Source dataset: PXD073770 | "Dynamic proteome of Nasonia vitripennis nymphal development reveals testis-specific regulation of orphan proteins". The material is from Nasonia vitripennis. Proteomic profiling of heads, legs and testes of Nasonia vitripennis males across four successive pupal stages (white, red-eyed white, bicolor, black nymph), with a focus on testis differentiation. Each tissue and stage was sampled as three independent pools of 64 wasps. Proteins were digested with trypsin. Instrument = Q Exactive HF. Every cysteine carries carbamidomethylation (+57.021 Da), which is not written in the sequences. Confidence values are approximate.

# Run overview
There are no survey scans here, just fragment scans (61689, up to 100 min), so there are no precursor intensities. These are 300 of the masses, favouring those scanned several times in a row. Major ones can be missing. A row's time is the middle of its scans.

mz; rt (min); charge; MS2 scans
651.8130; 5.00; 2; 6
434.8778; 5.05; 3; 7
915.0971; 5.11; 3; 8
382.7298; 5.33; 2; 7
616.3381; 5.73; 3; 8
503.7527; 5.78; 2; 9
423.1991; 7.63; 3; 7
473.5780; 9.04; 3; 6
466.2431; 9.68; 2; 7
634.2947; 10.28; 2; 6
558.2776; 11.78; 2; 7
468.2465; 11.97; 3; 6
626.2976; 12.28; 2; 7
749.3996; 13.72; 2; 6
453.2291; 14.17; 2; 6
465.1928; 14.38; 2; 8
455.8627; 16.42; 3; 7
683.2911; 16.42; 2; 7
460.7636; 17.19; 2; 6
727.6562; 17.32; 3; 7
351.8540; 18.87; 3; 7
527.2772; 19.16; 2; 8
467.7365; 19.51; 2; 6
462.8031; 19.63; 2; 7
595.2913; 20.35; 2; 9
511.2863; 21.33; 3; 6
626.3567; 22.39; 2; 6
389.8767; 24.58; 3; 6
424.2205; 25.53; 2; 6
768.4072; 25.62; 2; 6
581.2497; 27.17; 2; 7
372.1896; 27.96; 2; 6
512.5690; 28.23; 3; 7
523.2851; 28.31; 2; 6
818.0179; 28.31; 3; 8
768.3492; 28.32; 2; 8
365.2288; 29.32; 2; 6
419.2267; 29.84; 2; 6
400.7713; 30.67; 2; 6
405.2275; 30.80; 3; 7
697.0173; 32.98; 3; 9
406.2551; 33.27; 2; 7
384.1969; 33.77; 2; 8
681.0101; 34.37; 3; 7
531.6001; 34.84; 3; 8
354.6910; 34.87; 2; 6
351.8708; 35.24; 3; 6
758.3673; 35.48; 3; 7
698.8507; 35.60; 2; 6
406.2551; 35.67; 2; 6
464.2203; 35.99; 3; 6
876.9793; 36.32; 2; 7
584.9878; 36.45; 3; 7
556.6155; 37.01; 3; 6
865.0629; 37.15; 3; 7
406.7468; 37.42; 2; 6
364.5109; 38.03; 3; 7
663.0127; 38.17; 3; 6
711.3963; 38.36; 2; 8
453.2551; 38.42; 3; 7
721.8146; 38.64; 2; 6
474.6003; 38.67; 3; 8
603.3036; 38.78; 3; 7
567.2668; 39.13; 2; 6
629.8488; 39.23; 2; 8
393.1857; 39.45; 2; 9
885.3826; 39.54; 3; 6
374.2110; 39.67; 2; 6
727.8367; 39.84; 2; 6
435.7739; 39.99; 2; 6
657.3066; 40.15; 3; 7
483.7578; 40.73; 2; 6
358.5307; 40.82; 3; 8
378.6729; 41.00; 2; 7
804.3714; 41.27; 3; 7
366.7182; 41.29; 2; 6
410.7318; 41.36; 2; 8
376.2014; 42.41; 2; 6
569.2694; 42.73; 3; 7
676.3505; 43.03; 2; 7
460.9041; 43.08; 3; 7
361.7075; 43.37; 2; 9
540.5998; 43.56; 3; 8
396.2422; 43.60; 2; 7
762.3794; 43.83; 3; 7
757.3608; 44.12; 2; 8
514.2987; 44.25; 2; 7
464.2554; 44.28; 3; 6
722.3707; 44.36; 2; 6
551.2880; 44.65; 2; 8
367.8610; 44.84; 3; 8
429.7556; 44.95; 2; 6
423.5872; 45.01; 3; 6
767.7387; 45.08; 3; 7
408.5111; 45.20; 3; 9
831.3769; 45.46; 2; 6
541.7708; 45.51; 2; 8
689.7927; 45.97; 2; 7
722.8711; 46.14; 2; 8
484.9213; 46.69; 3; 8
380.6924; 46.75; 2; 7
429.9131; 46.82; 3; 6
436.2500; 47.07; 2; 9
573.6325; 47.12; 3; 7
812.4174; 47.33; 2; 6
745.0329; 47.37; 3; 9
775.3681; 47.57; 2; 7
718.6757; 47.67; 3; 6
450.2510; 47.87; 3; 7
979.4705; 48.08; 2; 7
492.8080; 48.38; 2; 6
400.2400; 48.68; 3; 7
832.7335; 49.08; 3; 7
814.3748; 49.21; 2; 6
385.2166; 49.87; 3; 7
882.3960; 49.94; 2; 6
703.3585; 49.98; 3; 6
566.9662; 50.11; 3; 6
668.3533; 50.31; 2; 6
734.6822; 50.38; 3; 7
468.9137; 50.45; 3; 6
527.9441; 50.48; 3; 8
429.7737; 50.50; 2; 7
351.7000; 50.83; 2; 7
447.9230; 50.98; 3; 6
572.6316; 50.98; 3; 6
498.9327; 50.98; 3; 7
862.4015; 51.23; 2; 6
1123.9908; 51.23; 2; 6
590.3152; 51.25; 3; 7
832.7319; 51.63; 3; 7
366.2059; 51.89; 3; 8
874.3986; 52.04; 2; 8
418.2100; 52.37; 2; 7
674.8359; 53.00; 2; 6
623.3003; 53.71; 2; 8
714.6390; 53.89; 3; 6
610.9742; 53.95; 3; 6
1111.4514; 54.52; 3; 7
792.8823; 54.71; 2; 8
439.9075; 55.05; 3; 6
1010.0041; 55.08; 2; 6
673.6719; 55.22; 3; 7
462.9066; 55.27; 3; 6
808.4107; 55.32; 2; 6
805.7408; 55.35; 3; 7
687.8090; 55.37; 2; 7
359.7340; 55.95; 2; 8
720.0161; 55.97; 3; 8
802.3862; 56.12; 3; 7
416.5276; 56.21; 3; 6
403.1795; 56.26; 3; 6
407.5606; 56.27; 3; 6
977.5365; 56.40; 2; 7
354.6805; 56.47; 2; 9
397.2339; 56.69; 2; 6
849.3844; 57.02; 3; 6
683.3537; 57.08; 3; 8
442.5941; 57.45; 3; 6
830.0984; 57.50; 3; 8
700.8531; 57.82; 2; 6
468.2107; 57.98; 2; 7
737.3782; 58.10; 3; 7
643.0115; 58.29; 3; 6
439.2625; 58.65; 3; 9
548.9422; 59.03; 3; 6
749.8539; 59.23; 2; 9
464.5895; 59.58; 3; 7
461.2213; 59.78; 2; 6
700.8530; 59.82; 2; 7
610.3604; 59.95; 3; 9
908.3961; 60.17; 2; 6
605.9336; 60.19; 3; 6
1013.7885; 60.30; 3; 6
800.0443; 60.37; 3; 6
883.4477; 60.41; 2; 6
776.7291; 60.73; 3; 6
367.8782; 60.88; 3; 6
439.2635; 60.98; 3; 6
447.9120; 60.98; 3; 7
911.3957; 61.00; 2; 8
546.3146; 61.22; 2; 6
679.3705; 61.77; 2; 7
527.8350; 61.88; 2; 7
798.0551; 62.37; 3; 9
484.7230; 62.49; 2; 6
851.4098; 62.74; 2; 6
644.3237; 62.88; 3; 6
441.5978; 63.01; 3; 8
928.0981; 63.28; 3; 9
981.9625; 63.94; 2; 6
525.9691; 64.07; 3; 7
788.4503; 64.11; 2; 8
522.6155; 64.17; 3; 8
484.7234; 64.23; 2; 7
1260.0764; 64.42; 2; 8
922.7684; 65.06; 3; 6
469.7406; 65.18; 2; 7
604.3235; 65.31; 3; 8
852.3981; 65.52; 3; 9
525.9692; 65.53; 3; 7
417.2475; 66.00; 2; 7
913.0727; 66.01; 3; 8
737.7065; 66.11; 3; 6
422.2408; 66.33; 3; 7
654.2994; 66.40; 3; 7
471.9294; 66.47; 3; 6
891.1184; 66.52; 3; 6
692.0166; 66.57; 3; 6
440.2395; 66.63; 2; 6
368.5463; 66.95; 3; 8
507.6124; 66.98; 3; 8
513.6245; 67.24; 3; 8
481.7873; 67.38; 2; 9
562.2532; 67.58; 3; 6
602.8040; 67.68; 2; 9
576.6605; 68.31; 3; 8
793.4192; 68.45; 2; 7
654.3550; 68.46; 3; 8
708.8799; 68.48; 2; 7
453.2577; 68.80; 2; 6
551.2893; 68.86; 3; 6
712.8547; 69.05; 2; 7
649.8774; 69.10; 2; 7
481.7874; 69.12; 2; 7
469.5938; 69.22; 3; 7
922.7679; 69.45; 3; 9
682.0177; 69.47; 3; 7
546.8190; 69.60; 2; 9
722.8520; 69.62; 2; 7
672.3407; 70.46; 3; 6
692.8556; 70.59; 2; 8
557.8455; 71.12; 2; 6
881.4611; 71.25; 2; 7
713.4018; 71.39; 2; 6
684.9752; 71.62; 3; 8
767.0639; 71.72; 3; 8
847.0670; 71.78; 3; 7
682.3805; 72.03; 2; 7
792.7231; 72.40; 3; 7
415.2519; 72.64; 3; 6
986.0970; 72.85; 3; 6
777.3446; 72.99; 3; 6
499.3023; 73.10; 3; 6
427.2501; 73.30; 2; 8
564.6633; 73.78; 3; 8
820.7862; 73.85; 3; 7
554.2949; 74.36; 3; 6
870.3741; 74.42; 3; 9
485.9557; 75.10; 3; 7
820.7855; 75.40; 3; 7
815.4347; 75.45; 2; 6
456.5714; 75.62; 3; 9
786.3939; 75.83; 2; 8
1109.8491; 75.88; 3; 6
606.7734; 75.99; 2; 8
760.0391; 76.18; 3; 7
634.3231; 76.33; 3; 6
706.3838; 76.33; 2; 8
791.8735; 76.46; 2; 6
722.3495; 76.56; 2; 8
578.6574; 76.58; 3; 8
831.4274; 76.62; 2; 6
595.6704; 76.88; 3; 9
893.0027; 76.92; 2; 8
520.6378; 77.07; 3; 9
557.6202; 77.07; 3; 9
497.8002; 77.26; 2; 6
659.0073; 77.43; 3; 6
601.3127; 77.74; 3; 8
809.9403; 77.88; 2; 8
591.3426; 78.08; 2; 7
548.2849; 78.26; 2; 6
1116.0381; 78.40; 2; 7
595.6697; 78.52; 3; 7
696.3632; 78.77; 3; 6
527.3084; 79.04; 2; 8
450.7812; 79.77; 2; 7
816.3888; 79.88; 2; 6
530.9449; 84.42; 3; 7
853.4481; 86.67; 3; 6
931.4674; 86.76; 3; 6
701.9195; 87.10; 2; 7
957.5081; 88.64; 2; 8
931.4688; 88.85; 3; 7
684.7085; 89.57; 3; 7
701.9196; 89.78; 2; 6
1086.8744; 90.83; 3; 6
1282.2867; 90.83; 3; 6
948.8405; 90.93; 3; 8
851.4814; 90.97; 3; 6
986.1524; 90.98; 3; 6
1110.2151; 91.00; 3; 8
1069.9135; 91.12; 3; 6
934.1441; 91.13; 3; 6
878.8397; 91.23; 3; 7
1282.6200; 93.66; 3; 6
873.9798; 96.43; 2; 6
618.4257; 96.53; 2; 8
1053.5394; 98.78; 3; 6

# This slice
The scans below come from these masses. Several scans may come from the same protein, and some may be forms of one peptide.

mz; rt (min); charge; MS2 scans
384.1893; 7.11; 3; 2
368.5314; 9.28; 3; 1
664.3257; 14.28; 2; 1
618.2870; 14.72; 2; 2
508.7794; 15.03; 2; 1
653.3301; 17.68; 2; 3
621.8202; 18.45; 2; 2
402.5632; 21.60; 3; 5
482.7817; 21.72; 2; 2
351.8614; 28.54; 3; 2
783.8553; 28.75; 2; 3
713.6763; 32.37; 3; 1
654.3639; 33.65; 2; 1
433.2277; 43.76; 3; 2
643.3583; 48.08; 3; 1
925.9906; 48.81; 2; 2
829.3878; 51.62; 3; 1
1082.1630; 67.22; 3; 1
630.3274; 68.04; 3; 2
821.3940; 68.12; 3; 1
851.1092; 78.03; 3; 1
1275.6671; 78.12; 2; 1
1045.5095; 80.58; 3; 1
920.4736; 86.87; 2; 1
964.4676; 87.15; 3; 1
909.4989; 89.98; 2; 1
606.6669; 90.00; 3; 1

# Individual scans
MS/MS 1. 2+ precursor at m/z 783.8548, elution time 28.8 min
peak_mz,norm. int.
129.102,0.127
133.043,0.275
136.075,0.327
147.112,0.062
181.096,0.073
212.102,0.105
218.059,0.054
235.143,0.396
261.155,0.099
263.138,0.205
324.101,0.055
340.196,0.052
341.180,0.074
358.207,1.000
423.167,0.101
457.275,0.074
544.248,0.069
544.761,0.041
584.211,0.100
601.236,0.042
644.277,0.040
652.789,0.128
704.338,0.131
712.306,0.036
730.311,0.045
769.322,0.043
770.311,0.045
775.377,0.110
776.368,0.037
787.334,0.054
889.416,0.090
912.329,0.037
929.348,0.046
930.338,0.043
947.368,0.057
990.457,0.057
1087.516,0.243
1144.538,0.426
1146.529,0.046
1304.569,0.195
Matched peaks:
147.112,y1 +K
261.155,y2 +N
358.207,y3 +P
457.275,y4 +V
704.338,y6 +CS
775.377,y7 +A
889.416,y8 +N
990.457,y9 +T
1087.516,y10 +P
1144.538,y11 +G
1304.569,y12 +C
652.789,y12(2+)
263.138,b2 +VY
423.167,b3 +C
129.102,y1-H2O
340.196,y3-H2O
341.180,y3-NH3
644.277,y12-NH3(2+)
235.143,a2
212.102,PN internal
218.059,CG internal
324.101,YC internal
133.043,imm C(cam)
136.075,imm Y
Rank 1: VYCGPTNACSVPNK
P(correct): 99%
Lower-ranked matches: n/a

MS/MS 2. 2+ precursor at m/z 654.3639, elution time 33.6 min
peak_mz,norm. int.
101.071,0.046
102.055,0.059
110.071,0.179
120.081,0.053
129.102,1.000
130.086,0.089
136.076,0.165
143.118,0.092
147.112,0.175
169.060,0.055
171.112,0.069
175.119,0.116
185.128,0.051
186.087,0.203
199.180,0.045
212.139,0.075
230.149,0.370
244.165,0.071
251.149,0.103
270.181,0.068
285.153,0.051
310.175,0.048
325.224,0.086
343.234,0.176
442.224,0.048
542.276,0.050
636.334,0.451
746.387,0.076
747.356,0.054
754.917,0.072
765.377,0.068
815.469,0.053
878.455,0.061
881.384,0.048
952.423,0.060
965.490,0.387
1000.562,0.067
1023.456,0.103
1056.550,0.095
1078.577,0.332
Matched peaks:
147.112,y1 +K
310.175,y2 +Y
636.334,y6
765.377,y7 +E
878.455,y8 +L
965.490,y9 +S
1078.577,y10 +I
230.149,b2 +TK
343.234,b3 +I
129.102,y1-H2O
130.086,y1-NH3
212.139,b2-H2O
325.224,b3-H2O
102.055,imm E
136.076,imm Y
Rank 1: TKISLEPGTAYK
P(correct): 99%
Lower-ranked matches: n/a
Probably co-isolated: GQVAADATCTWK [z=2] - b2 186.087, b3 285.153, y7 881.384, y8 952.423, y9 1023.456

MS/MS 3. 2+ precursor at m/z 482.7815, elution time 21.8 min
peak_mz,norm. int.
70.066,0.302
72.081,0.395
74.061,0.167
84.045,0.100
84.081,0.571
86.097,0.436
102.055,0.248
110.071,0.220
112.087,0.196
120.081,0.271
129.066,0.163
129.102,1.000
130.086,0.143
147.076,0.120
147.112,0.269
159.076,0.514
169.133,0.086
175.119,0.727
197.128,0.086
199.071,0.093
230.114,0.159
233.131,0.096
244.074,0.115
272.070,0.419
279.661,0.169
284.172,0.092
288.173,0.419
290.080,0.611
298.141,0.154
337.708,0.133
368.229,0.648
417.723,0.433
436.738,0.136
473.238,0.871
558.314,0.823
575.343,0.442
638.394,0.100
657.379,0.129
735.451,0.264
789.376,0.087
Matched peaks:
147.112,y1 +K
284.172,y2 +H
638.394,y6
735.451,y7 +P
368.229,y7(2+)
159.076,b2 +TG
230.114,b3 +A
129.102,y1-H2O
130.086,y1-NH3
74.061,a1
70.066,imm P
84.081,imm K-NH3
86.097,imm L/I
110.071,imm H
Rank 1: TGAPGAILHK
P(correct): 99%
Lower-ranked matches: n/a

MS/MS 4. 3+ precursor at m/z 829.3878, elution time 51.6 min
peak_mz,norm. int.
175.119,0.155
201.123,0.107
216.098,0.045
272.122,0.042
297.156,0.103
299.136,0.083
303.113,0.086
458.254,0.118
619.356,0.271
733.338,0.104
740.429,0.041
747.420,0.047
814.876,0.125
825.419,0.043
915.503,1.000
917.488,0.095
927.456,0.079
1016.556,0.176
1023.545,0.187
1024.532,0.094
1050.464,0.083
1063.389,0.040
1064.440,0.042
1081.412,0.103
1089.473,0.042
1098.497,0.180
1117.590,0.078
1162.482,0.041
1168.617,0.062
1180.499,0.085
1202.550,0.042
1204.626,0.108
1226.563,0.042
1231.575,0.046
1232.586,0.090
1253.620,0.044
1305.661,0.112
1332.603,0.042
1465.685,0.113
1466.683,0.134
Matched peaks:
175.119,y1 +R
619.356,y5
747.420,y6 +Q
915.503,y8 +PA
458.254,y8(2+)
1016.556,y9 +T
1117.590,y10 +T
1204.626,y11 +S
1305.661,y12 +T
1081.412,b11
1180.499,b12 +V
299.136,b4-H2O
1063.389,b11-H2O
1162.482,b12-H2O
201.123,VT internal
216.098,NT internal
297.156,PAQ internal
Rank 1: SASAM[Oxidation]SENTGEVTSTTPAQPSFIR as its M+1 isotope
P(correct): 90%
Lower-ranked matches: n/a

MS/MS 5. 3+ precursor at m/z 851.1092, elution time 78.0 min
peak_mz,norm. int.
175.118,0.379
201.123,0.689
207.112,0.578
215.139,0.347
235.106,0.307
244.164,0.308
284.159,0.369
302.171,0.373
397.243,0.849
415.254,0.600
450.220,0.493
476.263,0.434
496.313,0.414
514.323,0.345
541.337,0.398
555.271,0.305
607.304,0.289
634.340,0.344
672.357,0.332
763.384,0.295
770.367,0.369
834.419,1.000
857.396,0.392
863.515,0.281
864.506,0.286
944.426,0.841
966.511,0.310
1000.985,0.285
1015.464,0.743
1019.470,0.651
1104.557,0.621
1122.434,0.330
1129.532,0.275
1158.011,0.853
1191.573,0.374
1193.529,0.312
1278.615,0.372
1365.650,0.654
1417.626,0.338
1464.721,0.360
Matched peaks:
450.220,y4
634.340,y6 +AI
763.384,y7 +E
834.419,y8 +A
1104.557,y11 +GNV
1191.573,y12 +S
1278.615,y13 +S
1365.650,y14 +S
1464.721,y15 +V
201.123,b2 +TV
302.171,b3 +T
415.254,b4 +L
514.323,b5 +V
284.159,b3-H2O
397.243,b4-H2O
496.313,b5-H2O
215.139,TL internal
Rank 1: TVTLVPTSSSIVSSSGNVAEAIDTSK as its M+1 isotope
P(correct): 99%
Lower-ranked matches: n/a

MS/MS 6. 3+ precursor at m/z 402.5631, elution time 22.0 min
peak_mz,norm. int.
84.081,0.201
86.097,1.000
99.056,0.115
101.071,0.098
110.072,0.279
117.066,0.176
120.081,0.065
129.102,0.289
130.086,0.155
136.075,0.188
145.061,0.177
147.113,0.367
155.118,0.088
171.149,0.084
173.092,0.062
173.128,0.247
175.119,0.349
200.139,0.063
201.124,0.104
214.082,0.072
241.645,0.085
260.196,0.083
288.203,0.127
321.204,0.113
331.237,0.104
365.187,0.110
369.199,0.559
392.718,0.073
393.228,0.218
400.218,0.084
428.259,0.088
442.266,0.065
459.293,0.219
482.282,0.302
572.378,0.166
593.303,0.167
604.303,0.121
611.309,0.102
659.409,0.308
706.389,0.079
Matched peaks:
175.119,y1 +R
369.199,y3 +GH
482.282,y4 +I
241.645,y4(2+)
201.124,b2 +SL
611.309,b6
593.303,b6-H2O
706.389,b7-H2O
173.128,a2
173.092,TA internal
86.097,imm L/I
110.072,imm H
Rank 1: SLHTATLIGHR
P(correct): 99%
Lower-ranked matches: n/a

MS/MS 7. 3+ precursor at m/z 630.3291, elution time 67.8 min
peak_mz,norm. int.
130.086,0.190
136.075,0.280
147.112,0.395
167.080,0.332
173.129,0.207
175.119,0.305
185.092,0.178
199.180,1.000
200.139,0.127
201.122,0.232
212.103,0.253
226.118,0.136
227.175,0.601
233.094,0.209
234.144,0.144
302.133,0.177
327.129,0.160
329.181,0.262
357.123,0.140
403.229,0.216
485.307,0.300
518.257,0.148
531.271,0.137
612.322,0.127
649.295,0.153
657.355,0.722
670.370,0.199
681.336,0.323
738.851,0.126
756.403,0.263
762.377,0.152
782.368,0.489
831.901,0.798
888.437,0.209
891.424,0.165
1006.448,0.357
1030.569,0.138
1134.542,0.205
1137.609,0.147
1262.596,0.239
Matched peaks:
175.119,y1 +R
403.229,y3 +ID
518.257,y4 +D
649.295,y5 +M
762.377,y6 +L
891.424,y7 +E
1006.448,y8 +D
1134.542,y9 +K
1262.596,y11 +GA
681.336,y12(2+) +V
738.851,y13(2+) +D
782.368,y14(2+) +S
831.901,y15(2+) +V
888.437,y16(2+) +L
227.175,b2 +LL
612.322,b12-NH3(2+)
199.180,a2
200.139,AK internal
302.133,VSD internal
Rank 1: LLVSDVGAKDELMDIDR
P(correct): 99%
Lower-ranked matches: n/a

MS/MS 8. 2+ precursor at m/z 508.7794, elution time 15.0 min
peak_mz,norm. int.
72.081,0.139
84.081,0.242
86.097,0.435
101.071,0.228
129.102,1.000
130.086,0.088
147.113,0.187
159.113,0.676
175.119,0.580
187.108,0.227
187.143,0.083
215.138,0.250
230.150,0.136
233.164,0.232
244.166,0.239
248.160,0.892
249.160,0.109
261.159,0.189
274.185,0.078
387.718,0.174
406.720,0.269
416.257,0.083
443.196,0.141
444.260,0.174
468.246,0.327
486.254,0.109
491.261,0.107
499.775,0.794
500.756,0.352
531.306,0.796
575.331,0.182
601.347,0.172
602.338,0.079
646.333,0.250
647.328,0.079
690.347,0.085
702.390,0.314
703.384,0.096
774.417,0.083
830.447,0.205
Matched peaks:
175.119,y1 +R
531.306,y4 +PMK
646.333,y5 +D
387.718,y6(2+) +K
444.260,y7(2+) +L
486.254,b4
468.246,b4-H2O
215.138,a2
499.775,precursor-H2O(2+)
84.081,imm K-NH3
86.097,imm L/I
Rank 1: ELKDPMKR
P(correct): 90%
Lower-ranked matches: SVQTGQQIR 5%
Different peptides fit this precursor.

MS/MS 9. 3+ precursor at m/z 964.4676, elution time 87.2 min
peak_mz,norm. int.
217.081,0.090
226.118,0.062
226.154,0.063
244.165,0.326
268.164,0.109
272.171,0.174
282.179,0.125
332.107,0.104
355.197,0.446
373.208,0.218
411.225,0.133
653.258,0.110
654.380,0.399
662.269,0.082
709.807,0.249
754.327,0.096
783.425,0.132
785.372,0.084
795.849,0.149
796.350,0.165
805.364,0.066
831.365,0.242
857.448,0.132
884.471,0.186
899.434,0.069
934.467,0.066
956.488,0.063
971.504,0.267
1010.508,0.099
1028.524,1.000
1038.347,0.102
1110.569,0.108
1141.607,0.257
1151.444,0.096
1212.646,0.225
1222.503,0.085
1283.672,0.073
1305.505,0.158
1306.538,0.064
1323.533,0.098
Matched peaks:
244.165,y2 +PK
373.208,y3 +E
654.380,y6 +PAI
783.425,y7 +E
884.471,y8 +T
971.504,y9 +S
1028.524,y10 +G
1141.607,y11 +L
1212.646,y12 +A
1283.672,y13 +A
217.081,b2 +SE
332.107,b3 +D
1151.444,b12
1323.533,b14 +AT
226.154,y2-H2O
355.197,y3-H2O
1010.508,y10-H2O
282.179,PAI internal
411.225,EPAI internal
Rank 1: SEDSTGGDSMALATLATAALGSTEPAIEPK
P(correct): 99%
Lower-ranked matches: n/a

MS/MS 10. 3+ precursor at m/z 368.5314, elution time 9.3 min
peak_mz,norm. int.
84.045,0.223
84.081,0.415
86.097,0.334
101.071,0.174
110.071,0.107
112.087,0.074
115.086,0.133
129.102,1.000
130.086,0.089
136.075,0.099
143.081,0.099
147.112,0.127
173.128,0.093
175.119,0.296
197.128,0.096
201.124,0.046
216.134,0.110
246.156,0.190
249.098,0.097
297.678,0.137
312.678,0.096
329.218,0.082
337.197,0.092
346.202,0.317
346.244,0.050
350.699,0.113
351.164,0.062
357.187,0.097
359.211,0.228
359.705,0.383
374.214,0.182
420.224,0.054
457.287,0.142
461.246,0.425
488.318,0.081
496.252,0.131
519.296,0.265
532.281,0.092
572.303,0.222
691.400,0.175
Matched peaks:
175.119,y1 +R
246.156,y2 +A
374.214,y3 +Q
461.246,y4 +S
532.281,y5 +A
216.134,b2 +KS
329.218,b3 +I
572.303,b5 +QD
357.187,y3-NH3
84.045,imm Q-NH3
84.081,imm K-NH3
86.097,imm L/I
101.071,imm Q
112.087,imm R-NH3
Rank 1: KSIQDASQAR
P(correct): 99%
Lower-ranked matches: n/a

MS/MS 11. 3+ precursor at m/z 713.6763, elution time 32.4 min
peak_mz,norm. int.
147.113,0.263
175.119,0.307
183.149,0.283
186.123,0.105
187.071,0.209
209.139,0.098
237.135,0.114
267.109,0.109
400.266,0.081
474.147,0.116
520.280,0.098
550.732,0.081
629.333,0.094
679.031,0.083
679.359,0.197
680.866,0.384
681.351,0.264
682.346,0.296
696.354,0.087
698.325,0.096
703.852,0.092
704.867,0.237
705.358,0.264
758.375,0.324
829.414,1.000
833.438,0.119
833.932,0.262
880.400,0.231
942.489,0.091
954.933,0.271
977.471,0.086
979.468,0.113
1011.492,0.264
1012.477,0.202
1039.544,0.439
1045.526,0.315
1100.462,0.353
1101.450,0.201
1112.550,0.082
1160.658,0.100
Matched peaks:
147.113,y1 +K
400.266,y3 +RP
629.333,y5 +ND
758.375,y6 +E
829.414,y7 +A
942.489,y8 +I
1039.544,y9 +P
520.280,y9(2+)
833.438,y14(2+)
187.071,b2 +AD
474.147,b5 +GDD
1100.462,b10
550.732,b10(2+)
Rank 1: ADGDDPLKCQPIAENDRPK
P(correct): 99%
Lower-ranked matches: n/a

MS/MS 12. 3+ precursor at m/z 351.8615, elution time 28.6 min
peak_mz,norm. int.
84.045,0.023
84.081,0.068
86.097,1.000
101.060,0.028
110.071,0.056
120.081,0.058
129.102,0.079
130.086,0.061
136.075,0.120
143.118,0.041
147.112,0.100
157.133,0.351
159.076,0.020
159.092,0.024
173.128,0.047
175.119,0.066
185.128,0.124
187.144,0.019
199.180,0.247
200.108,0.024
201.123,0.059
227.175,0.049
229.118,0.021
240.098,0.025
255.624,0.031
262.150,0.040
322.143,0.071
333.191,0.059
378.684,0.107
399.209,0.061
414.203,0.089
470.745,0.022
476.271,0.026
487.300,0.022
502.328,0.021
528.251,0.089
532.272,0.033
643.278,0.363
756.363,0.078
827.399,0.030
Matched peaks:
175.119,y1 +R
262.150,y2 +S
399.209,y3 +H
200.108,y3(2+)
528.251,y4 +E
643.278,y5 +D
322.143,y5(2+)
756.363,y6 +I
378.684,y6(2+)
827.399,y7 +A
414.203,y7(2+)
470.745,y8(2+) +L
227.175,b2 +LL
255.624,y4-H2O(2+)
199.180,a2
157.133,LA-CO internal
185.128,LA internal
201.123,ID-CO internal
229.118,ID internal
84.045,imm E-H2O
86.097,imm L/I
110.071,imm H
Rank 1: LLAIDEHSR
P(correct): 99%
Lower-ranked matches: n/a

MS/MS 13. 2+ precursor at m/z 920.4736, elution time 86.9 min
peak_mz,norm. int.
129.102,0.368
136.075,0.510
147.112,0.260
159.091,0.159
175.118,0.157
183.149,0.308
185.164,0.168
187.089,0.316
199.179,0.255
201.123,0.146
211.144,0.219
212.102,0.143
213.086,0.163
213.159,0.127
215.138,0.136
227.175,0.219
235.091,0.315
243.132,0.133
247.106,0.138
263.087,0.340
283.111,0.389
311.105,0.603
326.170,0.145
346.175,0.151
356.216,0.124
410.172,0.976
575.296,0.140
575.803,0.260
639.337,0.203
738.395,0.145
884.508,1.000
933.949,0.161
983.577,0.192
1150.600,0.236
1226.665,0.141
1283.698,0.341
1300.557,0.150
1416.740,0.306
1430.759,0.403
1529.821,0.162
Matched peaks:
147.112,y1 +K
575.296,y5
884.508,y8 +PLV
983.577,y9 +V
1226.665,y11 +GW
1283.698,y12 +G
1430.759,y13 +F
1529.821,y14 +V
311.105,b2 +M[Oxidation]Y
410.172,b3 +V
129.102,y1-H2O
247.106,b2-CH4SO
346.175,b3-CH4SO
283.111,a2
183.149,PL-CO internal
185.164,LV-CO internal
211.144,PL internal
213.159,LV internal
136.075,imm Y
159.091,imm W
Rank 1: M[Oxidation]YVFGGWVPLVVDDVK
P(correct): 99%
Lower-ranked matches: n/a

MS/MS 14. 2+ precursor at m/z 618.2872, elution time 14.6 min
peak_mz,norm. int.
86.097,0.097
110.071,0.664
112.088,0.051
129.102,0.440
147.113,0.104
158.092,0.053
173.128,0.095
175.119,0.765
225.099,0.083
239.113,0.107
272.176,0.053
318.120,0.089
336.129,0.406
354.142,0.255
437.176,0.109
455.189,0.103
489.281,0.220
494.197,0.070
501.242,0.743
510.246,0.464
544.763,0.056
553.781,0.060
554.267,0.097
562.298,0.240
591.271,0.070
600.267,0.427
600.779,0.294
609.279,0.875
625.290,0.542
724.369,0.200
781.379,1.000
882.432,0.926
Matched peaks:
175.119,y1 +R
554.267,y4 +YTD
625.290,y5 +A
724.369,y6 +V
781.379,y7 +G
882.432,y8 +T
510.246,y9(2+) +H
354.142,b3 +ESH
455.189,b4 +T
158.092,y1-NH3
501.242,y9-H2O(2+)
544.763,y10-H2O(2+)
336.129,b3-H2O
437.176,b4-H2O
494.197,b5-H2O
609.279,precursor-H2O(2+)
225.099,SH internal
239.113,HT internal
110.071,imm H
112.088,imm R-NH3
Rank 1: ESHTGVAYTDR
P(correct): 99%
Lower-ranked matches: n/a

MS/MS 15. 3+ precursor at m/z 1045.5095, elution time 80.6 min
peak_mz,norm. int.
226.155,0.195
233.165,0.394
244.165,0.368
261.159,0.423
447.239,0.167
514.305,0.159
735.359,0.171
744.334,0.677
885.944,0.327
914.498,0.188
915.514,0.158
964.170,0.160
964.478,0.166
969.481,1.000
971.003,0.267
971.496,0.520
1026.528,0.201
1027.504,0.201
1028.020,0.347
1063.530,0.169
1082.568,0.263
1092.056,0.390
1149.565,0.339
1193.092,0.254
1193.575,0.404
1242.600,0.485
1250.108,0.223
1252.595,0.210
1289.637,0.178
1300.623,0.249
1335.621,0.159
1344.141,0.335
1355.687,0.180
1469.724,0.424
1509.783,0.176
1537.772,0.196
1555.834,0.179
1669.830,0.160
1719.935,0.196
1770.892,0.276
Matched peaks:
244.165,y2 +PK
744.334,y7
969.481,y9 +PK
1082.568,y10 +L
1242.600,y11 +C
1355.687,y12 +L
1469.724,y13 +N
735.359,y13(2+)
1669.830,y15 +SI
1770.892,y16 +T
885.944,y16(2+)
971.003,y18(2+) +GI
1028.020,y19(2+) +N
1063.530,y20(2+) +A
1092.056,y21(2+) +G
1149.565,y22(2+) +D
1193.092,y23(2+) +S
1250.108,y24(2+) +N
1300.623,y25(2+) +T
1344.141,y26(2+) +S
261.159,b2 +LF
447.239,b3 +W
226.155,y2-H2O
1335.621,y26-NH3(2+)
233.165,a2
971.496,y18(2+) iso1
Rank 1: LFWSTNSDGANGITSINLCLPKPEGGCPK as its M+1 isotope
P(correct): 99%
Lower-ranked matches: n/a

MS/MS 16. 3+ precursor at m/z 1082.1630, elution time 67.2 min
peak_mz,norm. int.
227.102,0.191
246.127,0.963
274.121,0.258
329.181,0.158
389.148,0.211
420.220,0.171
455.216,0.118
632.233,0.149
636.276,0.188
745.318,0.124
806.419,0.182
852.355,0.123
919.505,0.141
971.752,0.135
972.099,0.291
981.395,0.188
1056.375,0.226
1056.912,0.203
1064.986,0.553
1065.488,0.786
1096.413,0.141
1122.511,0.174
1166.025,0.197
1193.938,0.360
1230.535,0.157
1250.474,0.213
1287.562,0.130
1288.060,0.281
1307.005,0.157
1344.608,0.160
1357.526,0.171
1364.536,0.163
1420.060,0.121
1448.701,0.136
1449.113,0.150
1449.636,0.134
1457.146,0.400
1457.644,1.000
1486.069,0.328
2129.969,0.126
Matched peaks:
420.220,y4
806.419,y7 +CLL
919.505,y8 +L
2129.969,y19
1065.488,y19(2+)
1122.511,y20(2+) +N
1166.025,y21(2+) +S
1230.535,y22(2+) +E
1288.060,y23(2+) +D
1344.608,y24(2+) +I
1457.644,y26(2+) +PE
972.099,y26(3+)
329.181,b3 +SLQ
1449.113,y26-NH3(2+)
455.216,PEID internal
Rank 1: SLQPEIDESNPCGLEN[Deamidated]GGCQHLCLLSSAR as its M+2 isotope
P(correct): 60%
Lower-ranked matches: SLQPEIDESN[Deamidated]PCGLENGGCQHLCLLSSAR as its M+2 isotope 25%; other 15%

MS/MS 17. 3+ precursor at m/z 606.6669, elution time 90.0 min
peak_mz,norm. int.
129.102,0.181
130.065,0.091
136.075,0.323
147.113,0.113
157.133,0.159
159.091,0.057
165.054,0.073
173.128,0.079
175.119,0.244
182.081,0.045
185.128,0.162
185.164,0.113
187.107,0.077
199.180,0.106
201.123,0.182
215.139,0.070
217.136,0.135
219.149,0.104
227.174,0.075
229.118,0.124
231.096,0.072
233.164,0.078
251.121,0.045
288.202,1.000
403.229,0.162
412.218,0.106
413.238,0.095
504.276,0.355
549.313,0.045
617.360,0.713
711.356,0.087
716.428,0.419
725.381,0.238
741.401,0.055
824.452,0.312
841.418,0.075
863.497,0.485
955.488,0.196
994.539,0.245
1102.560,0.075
Matched peaks:
175.119,y1 +R
288.202,y2 +I
403.229,y3 +D
504.276,y4 +T
617.360,y5 +L
716.428,y6 +V
863.497,y7 +F
994.539,y8 +M
185.128,b2 +LA
413.238,b4 +LD
725.381,b8
824.452,b9 +V
955.488,b10 +M
1102.560,b11 +F
157.133,a2
201.123,LD-CO internal
215.139,LT internal
229.118,LD internal
412.218,PSAGV internal
Rank 1: LALDPSAGVMFVLTDIR
P(correct): 99%
Lower-ranked matches: n/a

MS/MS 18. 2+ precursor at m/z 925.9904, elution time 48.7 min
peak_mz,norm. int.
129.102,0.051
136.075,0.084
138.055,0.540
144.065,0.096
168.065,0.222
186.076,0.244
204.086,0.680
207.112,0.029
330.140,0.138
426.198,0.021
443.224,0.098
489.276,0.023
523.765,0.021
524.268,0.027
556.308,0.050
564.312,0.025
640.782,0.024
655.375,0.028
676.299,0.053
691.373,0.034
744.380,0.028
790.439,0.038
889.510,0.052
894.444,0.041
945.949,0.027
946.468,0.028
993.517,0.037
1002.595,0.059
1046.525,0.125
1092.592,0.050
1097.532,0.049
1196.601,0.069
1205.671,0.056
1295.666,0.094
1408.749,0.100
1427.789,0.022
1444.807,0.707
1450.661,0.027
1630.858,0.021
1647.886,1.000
Matched peaks:
489.276,y5
691.373,y7 +TT
790.439,y8 +V
889.510,y9 +V
1002.595,y10 +I
330.140,b3 +SNQ
443.224,b4 +I
556.308,b5 +I
655.375,b6 +V
426.198,b4-NH3
138.055,oxonium HexNAc fragment
144.065,oxonium HexNAc fragment
168.065,oxonium HexNAc-2H2O
186.076,oxonium HexNAc-H2O
204.086,oxonium HexNAc
1444.807,Y0
1647.886,Y1
Rank 1: SNQIIVVTTGSGLR + O-linked sugar of composition HexNAc2 (+406.159 Da) (site open)
P(correct): 90%
Lower-ranked matches: n/a

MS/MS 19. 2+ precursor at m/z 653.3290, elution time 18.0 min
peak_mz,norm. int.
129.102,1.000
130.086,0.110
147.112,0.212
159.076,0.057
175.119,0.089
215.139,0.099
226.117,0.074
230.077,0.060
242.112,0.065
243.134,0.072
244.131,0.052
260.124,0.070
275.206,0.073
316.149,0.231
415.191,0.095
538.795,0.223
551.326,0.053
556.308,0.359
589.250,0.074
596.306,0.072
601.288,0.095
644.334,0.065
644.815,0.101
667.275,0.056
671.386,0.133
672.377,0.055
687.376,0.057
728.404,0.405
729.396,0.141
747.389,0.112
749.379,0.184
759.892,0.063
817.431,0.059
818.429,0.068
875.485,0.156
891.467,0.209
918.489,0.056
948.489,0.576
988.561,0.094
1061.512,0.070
Matched peaks:
175.119,y1 +R
671.386,y6
728.404,y7 +G
891.467,y8 +Y
948.489,y9 +G
538.795,y10(2+) +K
596.306,y11(2+) +D
230.077,b2 +ND
415.191,b4 +KG
644.815,precursor-NH3(2+)
226.117,GPA internal
Rank 1: NDKGYGPATQVR
P(correct): 99%
Lower-ranked matches: n/a

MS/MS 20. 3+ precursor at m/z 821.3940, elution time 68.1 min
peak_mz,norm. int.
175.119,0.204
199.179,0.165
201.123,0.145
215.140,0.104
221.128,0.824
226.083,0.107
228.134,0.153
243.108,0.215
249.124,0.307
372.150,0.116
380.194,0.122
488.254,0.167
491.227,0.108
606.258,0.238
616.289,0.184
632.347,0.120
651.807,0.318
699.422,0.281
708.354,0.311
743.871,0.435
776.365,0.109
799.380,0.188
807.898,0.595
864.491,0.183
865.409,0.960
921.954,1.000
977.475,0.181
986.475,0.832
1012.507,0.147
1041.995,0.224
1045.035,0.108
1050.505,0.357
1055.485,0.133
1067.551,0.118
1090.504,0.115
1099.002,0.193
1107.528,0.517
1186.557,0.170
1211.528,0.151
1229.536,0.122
Matched peaks:
175.119,y1 +R
488.254,y4 +ANQ
380.194,y6(2+) +RD
616.289,y11(2+)
651.807,y12(2+) +A
708.354,y13(2+) +I
743.871,y14(2+) +A
807.898,y15(2+) +Q
865.409,y16(2+) +D
921.954,y17(2+) +L
986.475,y18(2+) +E
1050.505,y19(2+) +Q
1107.528,y20(2+) +N
249.124,b2 +TF
491.227,b4 +NQ
1055.485,y9-H2O
799.380,y15-NH3(2+)
977.475,y18-H2O(2+)
1041.995,y19-NH3(2+)
1099.002,y20-NH3(2+)
221.128,a2
243.108,NQ internal
372.150,NQE internal
Rank 1: TFNQELDQAIASAANERDANQR
P(correct): 99%
Lower-ranked matches: n/a

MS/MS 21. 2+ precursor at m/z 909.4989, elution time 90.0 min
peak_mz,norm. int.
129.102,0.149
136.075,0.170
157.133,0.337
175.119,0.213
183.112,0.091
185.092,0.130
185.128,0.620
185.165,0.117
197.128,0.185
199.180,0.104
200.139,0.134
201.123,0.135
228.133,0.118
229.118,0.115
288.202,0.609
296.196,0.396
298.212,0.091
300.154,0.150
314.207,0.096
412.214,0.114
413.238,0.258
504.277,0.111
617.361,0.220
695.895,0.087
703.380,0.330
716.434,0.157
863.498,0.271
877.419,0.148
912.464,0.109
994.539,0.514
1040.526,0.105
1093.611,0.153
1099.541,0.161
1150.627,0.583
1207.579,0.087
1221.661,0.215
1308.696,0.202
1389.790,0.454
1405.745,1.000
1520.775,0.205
Same neutral mass as scan 17, at another charge and at about the same time. Recurring here: that scan's b4, y1, y2, y4, y5, y6, y7 and y8.
Matched peaks:
175.119,y1 +R
288.202,y2 +I
504.277,y4 +TD
617.361,y5 +L
716.434,y6 +V
863.498,y7 +F
994.539,y8 +M
1093.611,y9 +V
1150.627,y10 +G
1221.661,y11 +A
1308.696,y12 +S
1405.745,y13 +P
703.380,y13(2+)
1520.775,y14 +D
185.128,b2 +LA
298.212,b3 +L
413.238,b4 +D
157.133,a2
185.092,PS internal
201.123,LD-CO internal
228.133,AGV internal
229.118,LD internal
296.196,VLT-H2O internal
300.154,ALD internal
314.207,VLT internal
Rank 1: LALDPSAGVMFVLTDIR
P(correct): 99%
Lower-ranked matches: n/a

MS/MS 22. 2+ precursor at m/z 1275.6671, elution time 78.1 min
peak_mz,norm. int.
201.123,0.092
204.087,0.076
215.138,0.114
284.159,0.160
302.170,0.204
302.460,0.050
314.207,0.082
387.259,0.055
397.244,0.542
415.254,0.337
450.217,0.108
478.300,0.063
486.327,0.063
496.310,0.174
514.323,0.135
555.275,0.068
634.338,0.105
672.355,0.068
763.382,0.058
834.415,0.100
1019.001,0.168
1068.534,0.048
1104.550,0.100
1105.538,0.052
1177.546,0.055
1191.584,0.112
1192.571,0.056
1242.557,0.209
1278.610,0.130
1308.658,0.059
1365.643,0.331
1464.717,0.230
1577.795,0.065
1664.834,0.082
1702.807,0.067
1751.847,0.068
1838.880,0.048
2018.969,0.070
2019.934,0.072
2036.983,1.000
Matched peaks:
450.217,y4
634.338,y6 +AI
763.382,y7 +E
834.415,y8 +A
1104.550,y11 +GNV
1191.584,y12 +S
1278.610,y13 +S
1365.643,y14 +S
1464.717,y15 +V
1577.795,y16 +I
1664.834,y17 +S
1751.847,y18 +S
1838.880,y19 +S
2036.983,y21 +PT
1019.001,y21(2+)
1068.534,y22(2+) +V
201.123,b2 +TV
302.170,b3 +T
415.254,b4 +L
514.323,b5 +V
2018.969,y21-H2O
284.159,b3-H2O
397.244,b4-H2O
496.310,b5-H2O
387.259,a4
486.327,a5
215.138,TL internal
314.207,VTL internal
Rank 1: TVTLVPTSSSIVSSSGNVAEAIDTSK
P(correct): 99%
Lower-ranked matches: n/a

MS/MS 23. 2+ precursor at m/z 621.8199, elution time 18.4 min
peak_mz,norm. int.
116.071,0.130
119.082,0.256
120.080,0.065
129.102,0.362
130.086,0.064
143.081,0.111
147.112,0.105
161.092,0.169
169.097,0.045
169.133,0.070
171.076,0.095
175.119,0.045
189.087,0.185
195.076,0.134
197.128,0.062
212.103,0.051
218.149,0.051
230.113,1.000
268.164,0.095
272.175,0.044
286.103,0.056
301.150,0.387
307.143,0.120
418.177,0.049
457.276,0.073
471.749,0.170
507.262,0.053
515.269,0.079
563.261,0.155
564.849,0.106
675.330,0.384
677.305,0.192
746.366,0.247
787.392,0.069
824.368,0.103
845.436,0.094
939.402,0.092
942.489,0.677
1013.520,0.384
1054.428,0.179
Matched peaks:
147.112,y1 +K
675.330,y6
746.366,y7 +A
845.436,y8 +V
942.489,y9 +P
471.749,y9(2+)
1013.520,y10 +A
507.262,y10(2+)
230.113,b2 +TQ
301.150,b3 +A
129.102,y1-H2O
130.086,y1-NH3
212.103,b2-H2O
169.097,AP internal
169.133,PV-CO internal
197.128,PV internal
268.164,APV internal
Rank 1: TQAPVAPTESNK
P(correct): 99%
Lower-ranked matches: n/a
Probably co-isolated: STDDFNGAQCK [z=2] - b2 189.087, y2 307.143, y5 563.261, y6 677.305, y7 824.368, y8 939.402, y9 1054.428

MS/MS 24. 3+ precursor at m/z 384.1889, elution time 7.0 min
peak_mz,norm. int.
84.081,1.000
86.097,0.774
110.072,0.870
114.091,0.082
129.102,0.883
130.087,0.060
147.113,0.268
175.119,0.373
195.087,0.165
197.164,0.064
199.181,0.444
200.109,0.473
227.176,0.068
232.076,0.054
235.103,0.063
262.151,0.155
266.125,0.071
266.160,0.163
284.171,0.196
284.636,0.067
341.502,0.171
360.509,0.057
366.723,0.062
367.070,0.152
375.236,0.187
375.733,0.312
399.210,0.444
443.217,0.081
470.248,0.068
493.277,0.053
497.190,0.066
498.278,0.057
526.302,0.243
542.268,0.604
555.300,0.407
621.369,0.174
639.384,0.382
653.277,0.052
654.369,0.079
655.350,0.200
Matched peaks:
175.119,y1 +R
262.151,y2 +S
399.210,y3 +H
200.109,y3(2+)
498.278,y4 +V
555.300,y5 +G
654.369,y6 +V
443.217,y8(2+) +CA
341.502,y9(3+) +H
360.509,y10(3+) +G
266.125,b3 +AGH
497.190,b5 +CA
653.277,b7 +VG
110.072,imm H
Rank 1: AGHCAVGVHSR
P(correct): 99%
Lower-ranked matches: n/a

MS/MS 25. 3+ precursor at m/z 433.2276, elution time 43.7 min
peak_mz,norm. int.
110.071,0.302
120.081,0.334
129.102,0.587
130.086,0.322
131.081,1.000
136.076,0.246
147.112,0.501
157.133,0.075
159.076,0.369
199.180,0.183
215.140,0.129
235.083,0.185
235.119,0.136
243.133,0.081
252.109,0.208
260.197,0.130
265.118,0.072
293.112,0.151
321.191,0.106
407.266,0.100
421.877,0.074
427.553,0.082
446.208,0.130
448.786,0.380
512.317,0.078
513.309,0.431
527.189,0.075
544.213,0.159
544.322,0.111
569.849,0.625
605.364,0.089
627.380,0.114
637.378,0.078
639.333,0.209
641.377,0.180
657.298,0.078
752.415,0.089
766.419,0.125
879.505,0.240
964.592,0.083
Matched peaks:
147.112,y1 +K
260.197,y2 +I
407.266,y3 +F
544.322,y4 +H
641.377,y5 +P
321.191,y5(2+)
252.109,b2 +NH
544.213,b4 +YE
657.298,b5 +L
446.208,b7(2+) +PH
129.102,y1-H2O
130.086,y1-NH3
235.083,b2-NH3
527.189,b4-NH3
427.553,precursor-NH3(3+)
110.071,imm H
120.081,imm F
136.076,imm Y
Rank 1: NHYELPHFIK
P(correct): 99%
Lower-ranked matches: n/a

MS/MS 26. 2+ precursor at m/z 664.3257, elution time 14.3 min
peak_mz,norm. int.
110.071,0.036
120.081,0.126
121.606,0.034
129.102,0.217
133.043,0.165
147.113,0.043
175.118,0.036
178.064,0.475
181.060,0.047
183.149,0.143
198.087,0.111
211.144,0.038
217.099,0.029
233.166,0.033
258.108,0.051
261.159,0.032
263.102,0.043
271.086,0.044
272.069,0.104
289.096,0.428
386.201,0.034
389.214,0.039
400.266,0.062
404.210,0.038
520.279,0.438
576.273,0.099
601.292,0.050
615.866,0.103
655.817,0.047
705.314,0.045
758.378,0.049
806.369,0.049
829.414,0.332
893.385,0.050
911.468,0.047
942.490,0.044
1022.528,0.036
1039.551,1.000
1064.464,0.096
Relative to scan 11, this peptide measures about 811.37 Da lighter. Recurring here: scan 11's y1, y3, y6, y7, y8, y9 and y9(2+). Moved by the same mass: scan 11's b10 to 289.096 (b2 here).
Matched peaks:
147.113,y1 +K
400.266,y3 +RP
758.378,y6 +END
829.414,y7 +A
942.490,y8 +I
1039.551,y9 +P
520.279,y9(2+)
289.096,b2 +CQ
129.102,y1-H2O
1022.528,y9-NH3
271.086,b2-H2O
272.069,b2-NH3
133.043,a1
183.149,PI-CO internal
211.144,PI internal
Rank 1: CQPIAENDRPK
P(correct): 99%
Lower-ranked matches: n/a

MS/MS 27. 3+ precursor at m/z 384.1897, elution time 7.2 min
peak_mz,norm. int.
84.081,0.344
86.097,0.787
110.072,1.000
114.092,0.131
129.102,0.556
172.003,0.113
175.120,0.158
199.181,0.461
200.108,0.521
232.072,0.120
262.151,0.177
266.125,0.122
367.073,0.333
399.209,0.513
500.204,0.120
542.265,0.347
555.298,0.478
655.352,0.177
Same precursor as scan 24 and at about the same time. The peaks in common include that scan's b3, y1, y2, y3, y3(2+) and y5.
Matched peaks:
175.120,y1 +R
262.151,y2 +S
399.209,y3 +H
200.108,y3(2+)
555.298,y5 +GV
266.125,b3 +AGH
110.072,imm H
Rank 1: AGHCAVGVHSR
P(correct): 99%
Lower-ranked matches: n/a

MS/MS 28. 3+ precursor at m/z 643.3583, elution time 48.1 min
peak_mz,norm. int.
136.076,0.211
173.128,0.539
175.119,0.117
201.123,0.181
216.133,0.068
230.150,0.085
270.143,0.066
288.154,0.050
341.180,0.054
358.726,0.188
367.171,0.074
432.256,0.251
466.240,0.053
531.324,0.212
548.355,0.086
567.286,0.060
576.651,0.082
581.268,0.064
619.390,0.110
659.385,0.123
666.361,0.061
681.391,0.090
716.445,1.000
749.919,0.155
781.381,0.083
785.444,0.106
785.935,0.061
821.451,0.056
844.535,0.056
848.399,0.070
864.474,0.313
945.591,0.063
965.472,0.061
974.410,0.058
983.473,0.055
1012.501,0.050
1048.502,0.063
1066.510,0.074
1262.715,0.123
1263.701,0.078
Matched peaks:
175.119,y1 +R
548.355,y4 +IIF
619.390,y5 +A
716.445,y6 +P
358.726,y6(2+)
844.535,y7 +K
945.591,y8 +T
1262.715,y11 +DTT
681.391,y12(2+) +V
749.919,y13(2+) +H
785.444,y14(2+) +A
864.474,y16(2+) +SA
576.651,y16(3+)
201.123,b2 +SL
288.154,b3 +S
567.286,b6 +AAH
666.361,b7 +V
781.381,b8 +D
983.473,b10 +TT
531.324,y4-NH3
270.143,b3-H2O
341.180,b4-H2O
965.472,b10-H2O
1066.510,b11-H2O
173.128,a2
230.150,TK internal
367.171,SAAH internal
Rank 1: SLSAAHVDTTTKPAIIFR
P(correct): 99%
Lower-ranked matches: n/a

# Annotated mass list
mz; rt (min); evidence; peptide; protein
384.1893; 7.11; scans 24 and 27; AGHCAVGVHSR; Fibronectin type-III domain-containing protein (A0A7M7Q8H9)
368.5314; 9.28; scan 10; KSIQDASQAR; Uncharacterized protein (A0A7M7GAI9)
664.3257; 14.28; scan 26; CQPIAENDRPK; Uncharacterized protein (A0A7M7GAI9)
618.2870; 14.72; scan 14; ESHTGVAYTDR; Fibronectin type-III domain-containing protein (A0A7M7Q8H9)
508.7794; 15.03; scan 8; ELKDPMKR; 60S ribosomal protein L27 (A0A7M7G4V9)
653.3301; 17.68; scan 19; NDKGYGPATQVR; Fibronectin type-III domain-containing protein (A0A7M7Q8H9)
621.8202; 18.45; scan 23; TQAPVAPTESNK; Fibronectin type-III domain-containing protein (A0A7M7Q8H9)
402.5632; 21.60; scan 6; SLHTATLIGHR; Fibronectin type-III domain-containing protein (A0A7M7Q8H9)
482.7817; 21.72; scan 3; TGAPGAILHK; Fibronectin type-III domain-containing protein (A0A7M7Q8H9)
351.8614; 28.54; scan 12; LLAIDEHSR; Uncharacterized protein (A0A7M7GAI9)
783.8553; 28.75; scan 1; VYCGPTNACSVPNK; Fibronectin type-III domain-containing protein (A0A7M7Q8H9)
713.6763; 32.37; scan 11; ADGDDPLKCQPIAENDRPK; Uncharacterized protein (A0A7M7GAI9)
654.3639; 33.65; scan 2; TKISLEPGTAYK; Fibronectin type-III domain-containing protein (A0A7M7Q8H9)
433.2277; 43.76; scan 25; NHYELPHFIK; Uncharacterized protein (A0A7M7GAI9)
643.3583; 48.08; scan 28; SLSAAHVDTTTKPAIIFR; Fibronectin type-III domain-containing protein (A0A7M7Q8H9)
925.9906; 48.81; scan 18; SNQIIVVTTGSGLR with O-linked sugar of composition HexNAc2 (+406.159 Da); the site is not settled; Fibronectin type-III domain-containing protein (A0A7M7Q8H9)
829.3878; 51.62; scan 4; SASAM[Oxidation]SENTGEVTSTTPAQPSFIR as its M+1 isotope; Fibronectin type-III domain-containing protein (A0A7M7Q8H9)
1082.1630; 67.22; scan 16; SLQPEIDESNPCGLEN[Deamidated]GGCQHLCLLSSAR as its M+2 isotope (uncertain); Uncharacterized protein (A0A7M7GAI9)
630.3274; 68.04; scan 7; LLVSDVGAKDELMDIDR; Uncharacterized protein (A0A7M7GAI9)
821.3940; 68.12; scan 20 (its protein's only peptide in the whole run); TFNQELDQAIASAANERDANQR; Uncharacterized protein (A0A7M7QL85) (rests on one peptide)
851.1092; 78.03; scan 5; TVTLVPTSSSIVSSSGNVAEAIDTSK as its M+1 isotope; Fibronectin type-III domain-containing protein (A0A7M7Q8H9)
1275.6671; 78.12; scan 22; TVTLVPTSSSIVSSSGNVAEAIDTSK; Fibronectin type-III domain-containing protein (A0A7M7Q8H9)
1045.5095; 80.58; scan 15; LFWSTNSDGANGITSINLCLPKPEGGCPK as its M+1 isotope; Uncharacterized protein (A0A7M7GAI9)
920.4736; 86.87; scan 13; M[Oxidation]YVFGGWVPLVVDDVK; Fibronectin type-III domain-containing protein (A0A7M7Q8H9)
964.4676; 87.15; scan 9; SEDSTGGDSMALATLATAALGSTEPAIEPK; Fibronectin type-III domain-containing protein (A0A7M7Q8H9)
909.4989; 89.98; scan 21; LALDPSAGVMFVLTDIR; Uncharacterized protein (A0A7M7GAI9)
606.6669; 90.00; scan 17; LALDPSAGVMFVLTDIR; Uncharacterized protein (A0A7M7GAI9)

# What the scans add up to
- Scans 1, 2, 3, 4, 5, 6, 9, 13, 14, 18, 19, 22, 23, 24, 27 and 28: 14 peptides of Fibronectin type-III domain-containing protein (A0A7M7Q8H9). These scans cover residues 189-199, 244-270, 311-321, 735-748, 825-834, 866-891, 1340-1351, 1357-1386, 1450-1461, 1529-1584 and 1589-1600 of its 1643 residues.
- Scans 7, 10, 11, 12, 15, 16, 17, 21, 25 and 26: 9 peptides of Uncharacterized protein (A0A7M7GAI9). These scans cover residues 39-48, 100-108, 200-216, 234-250, 295-323, 331-340, 348-376 and 388-406 of its 440 residues.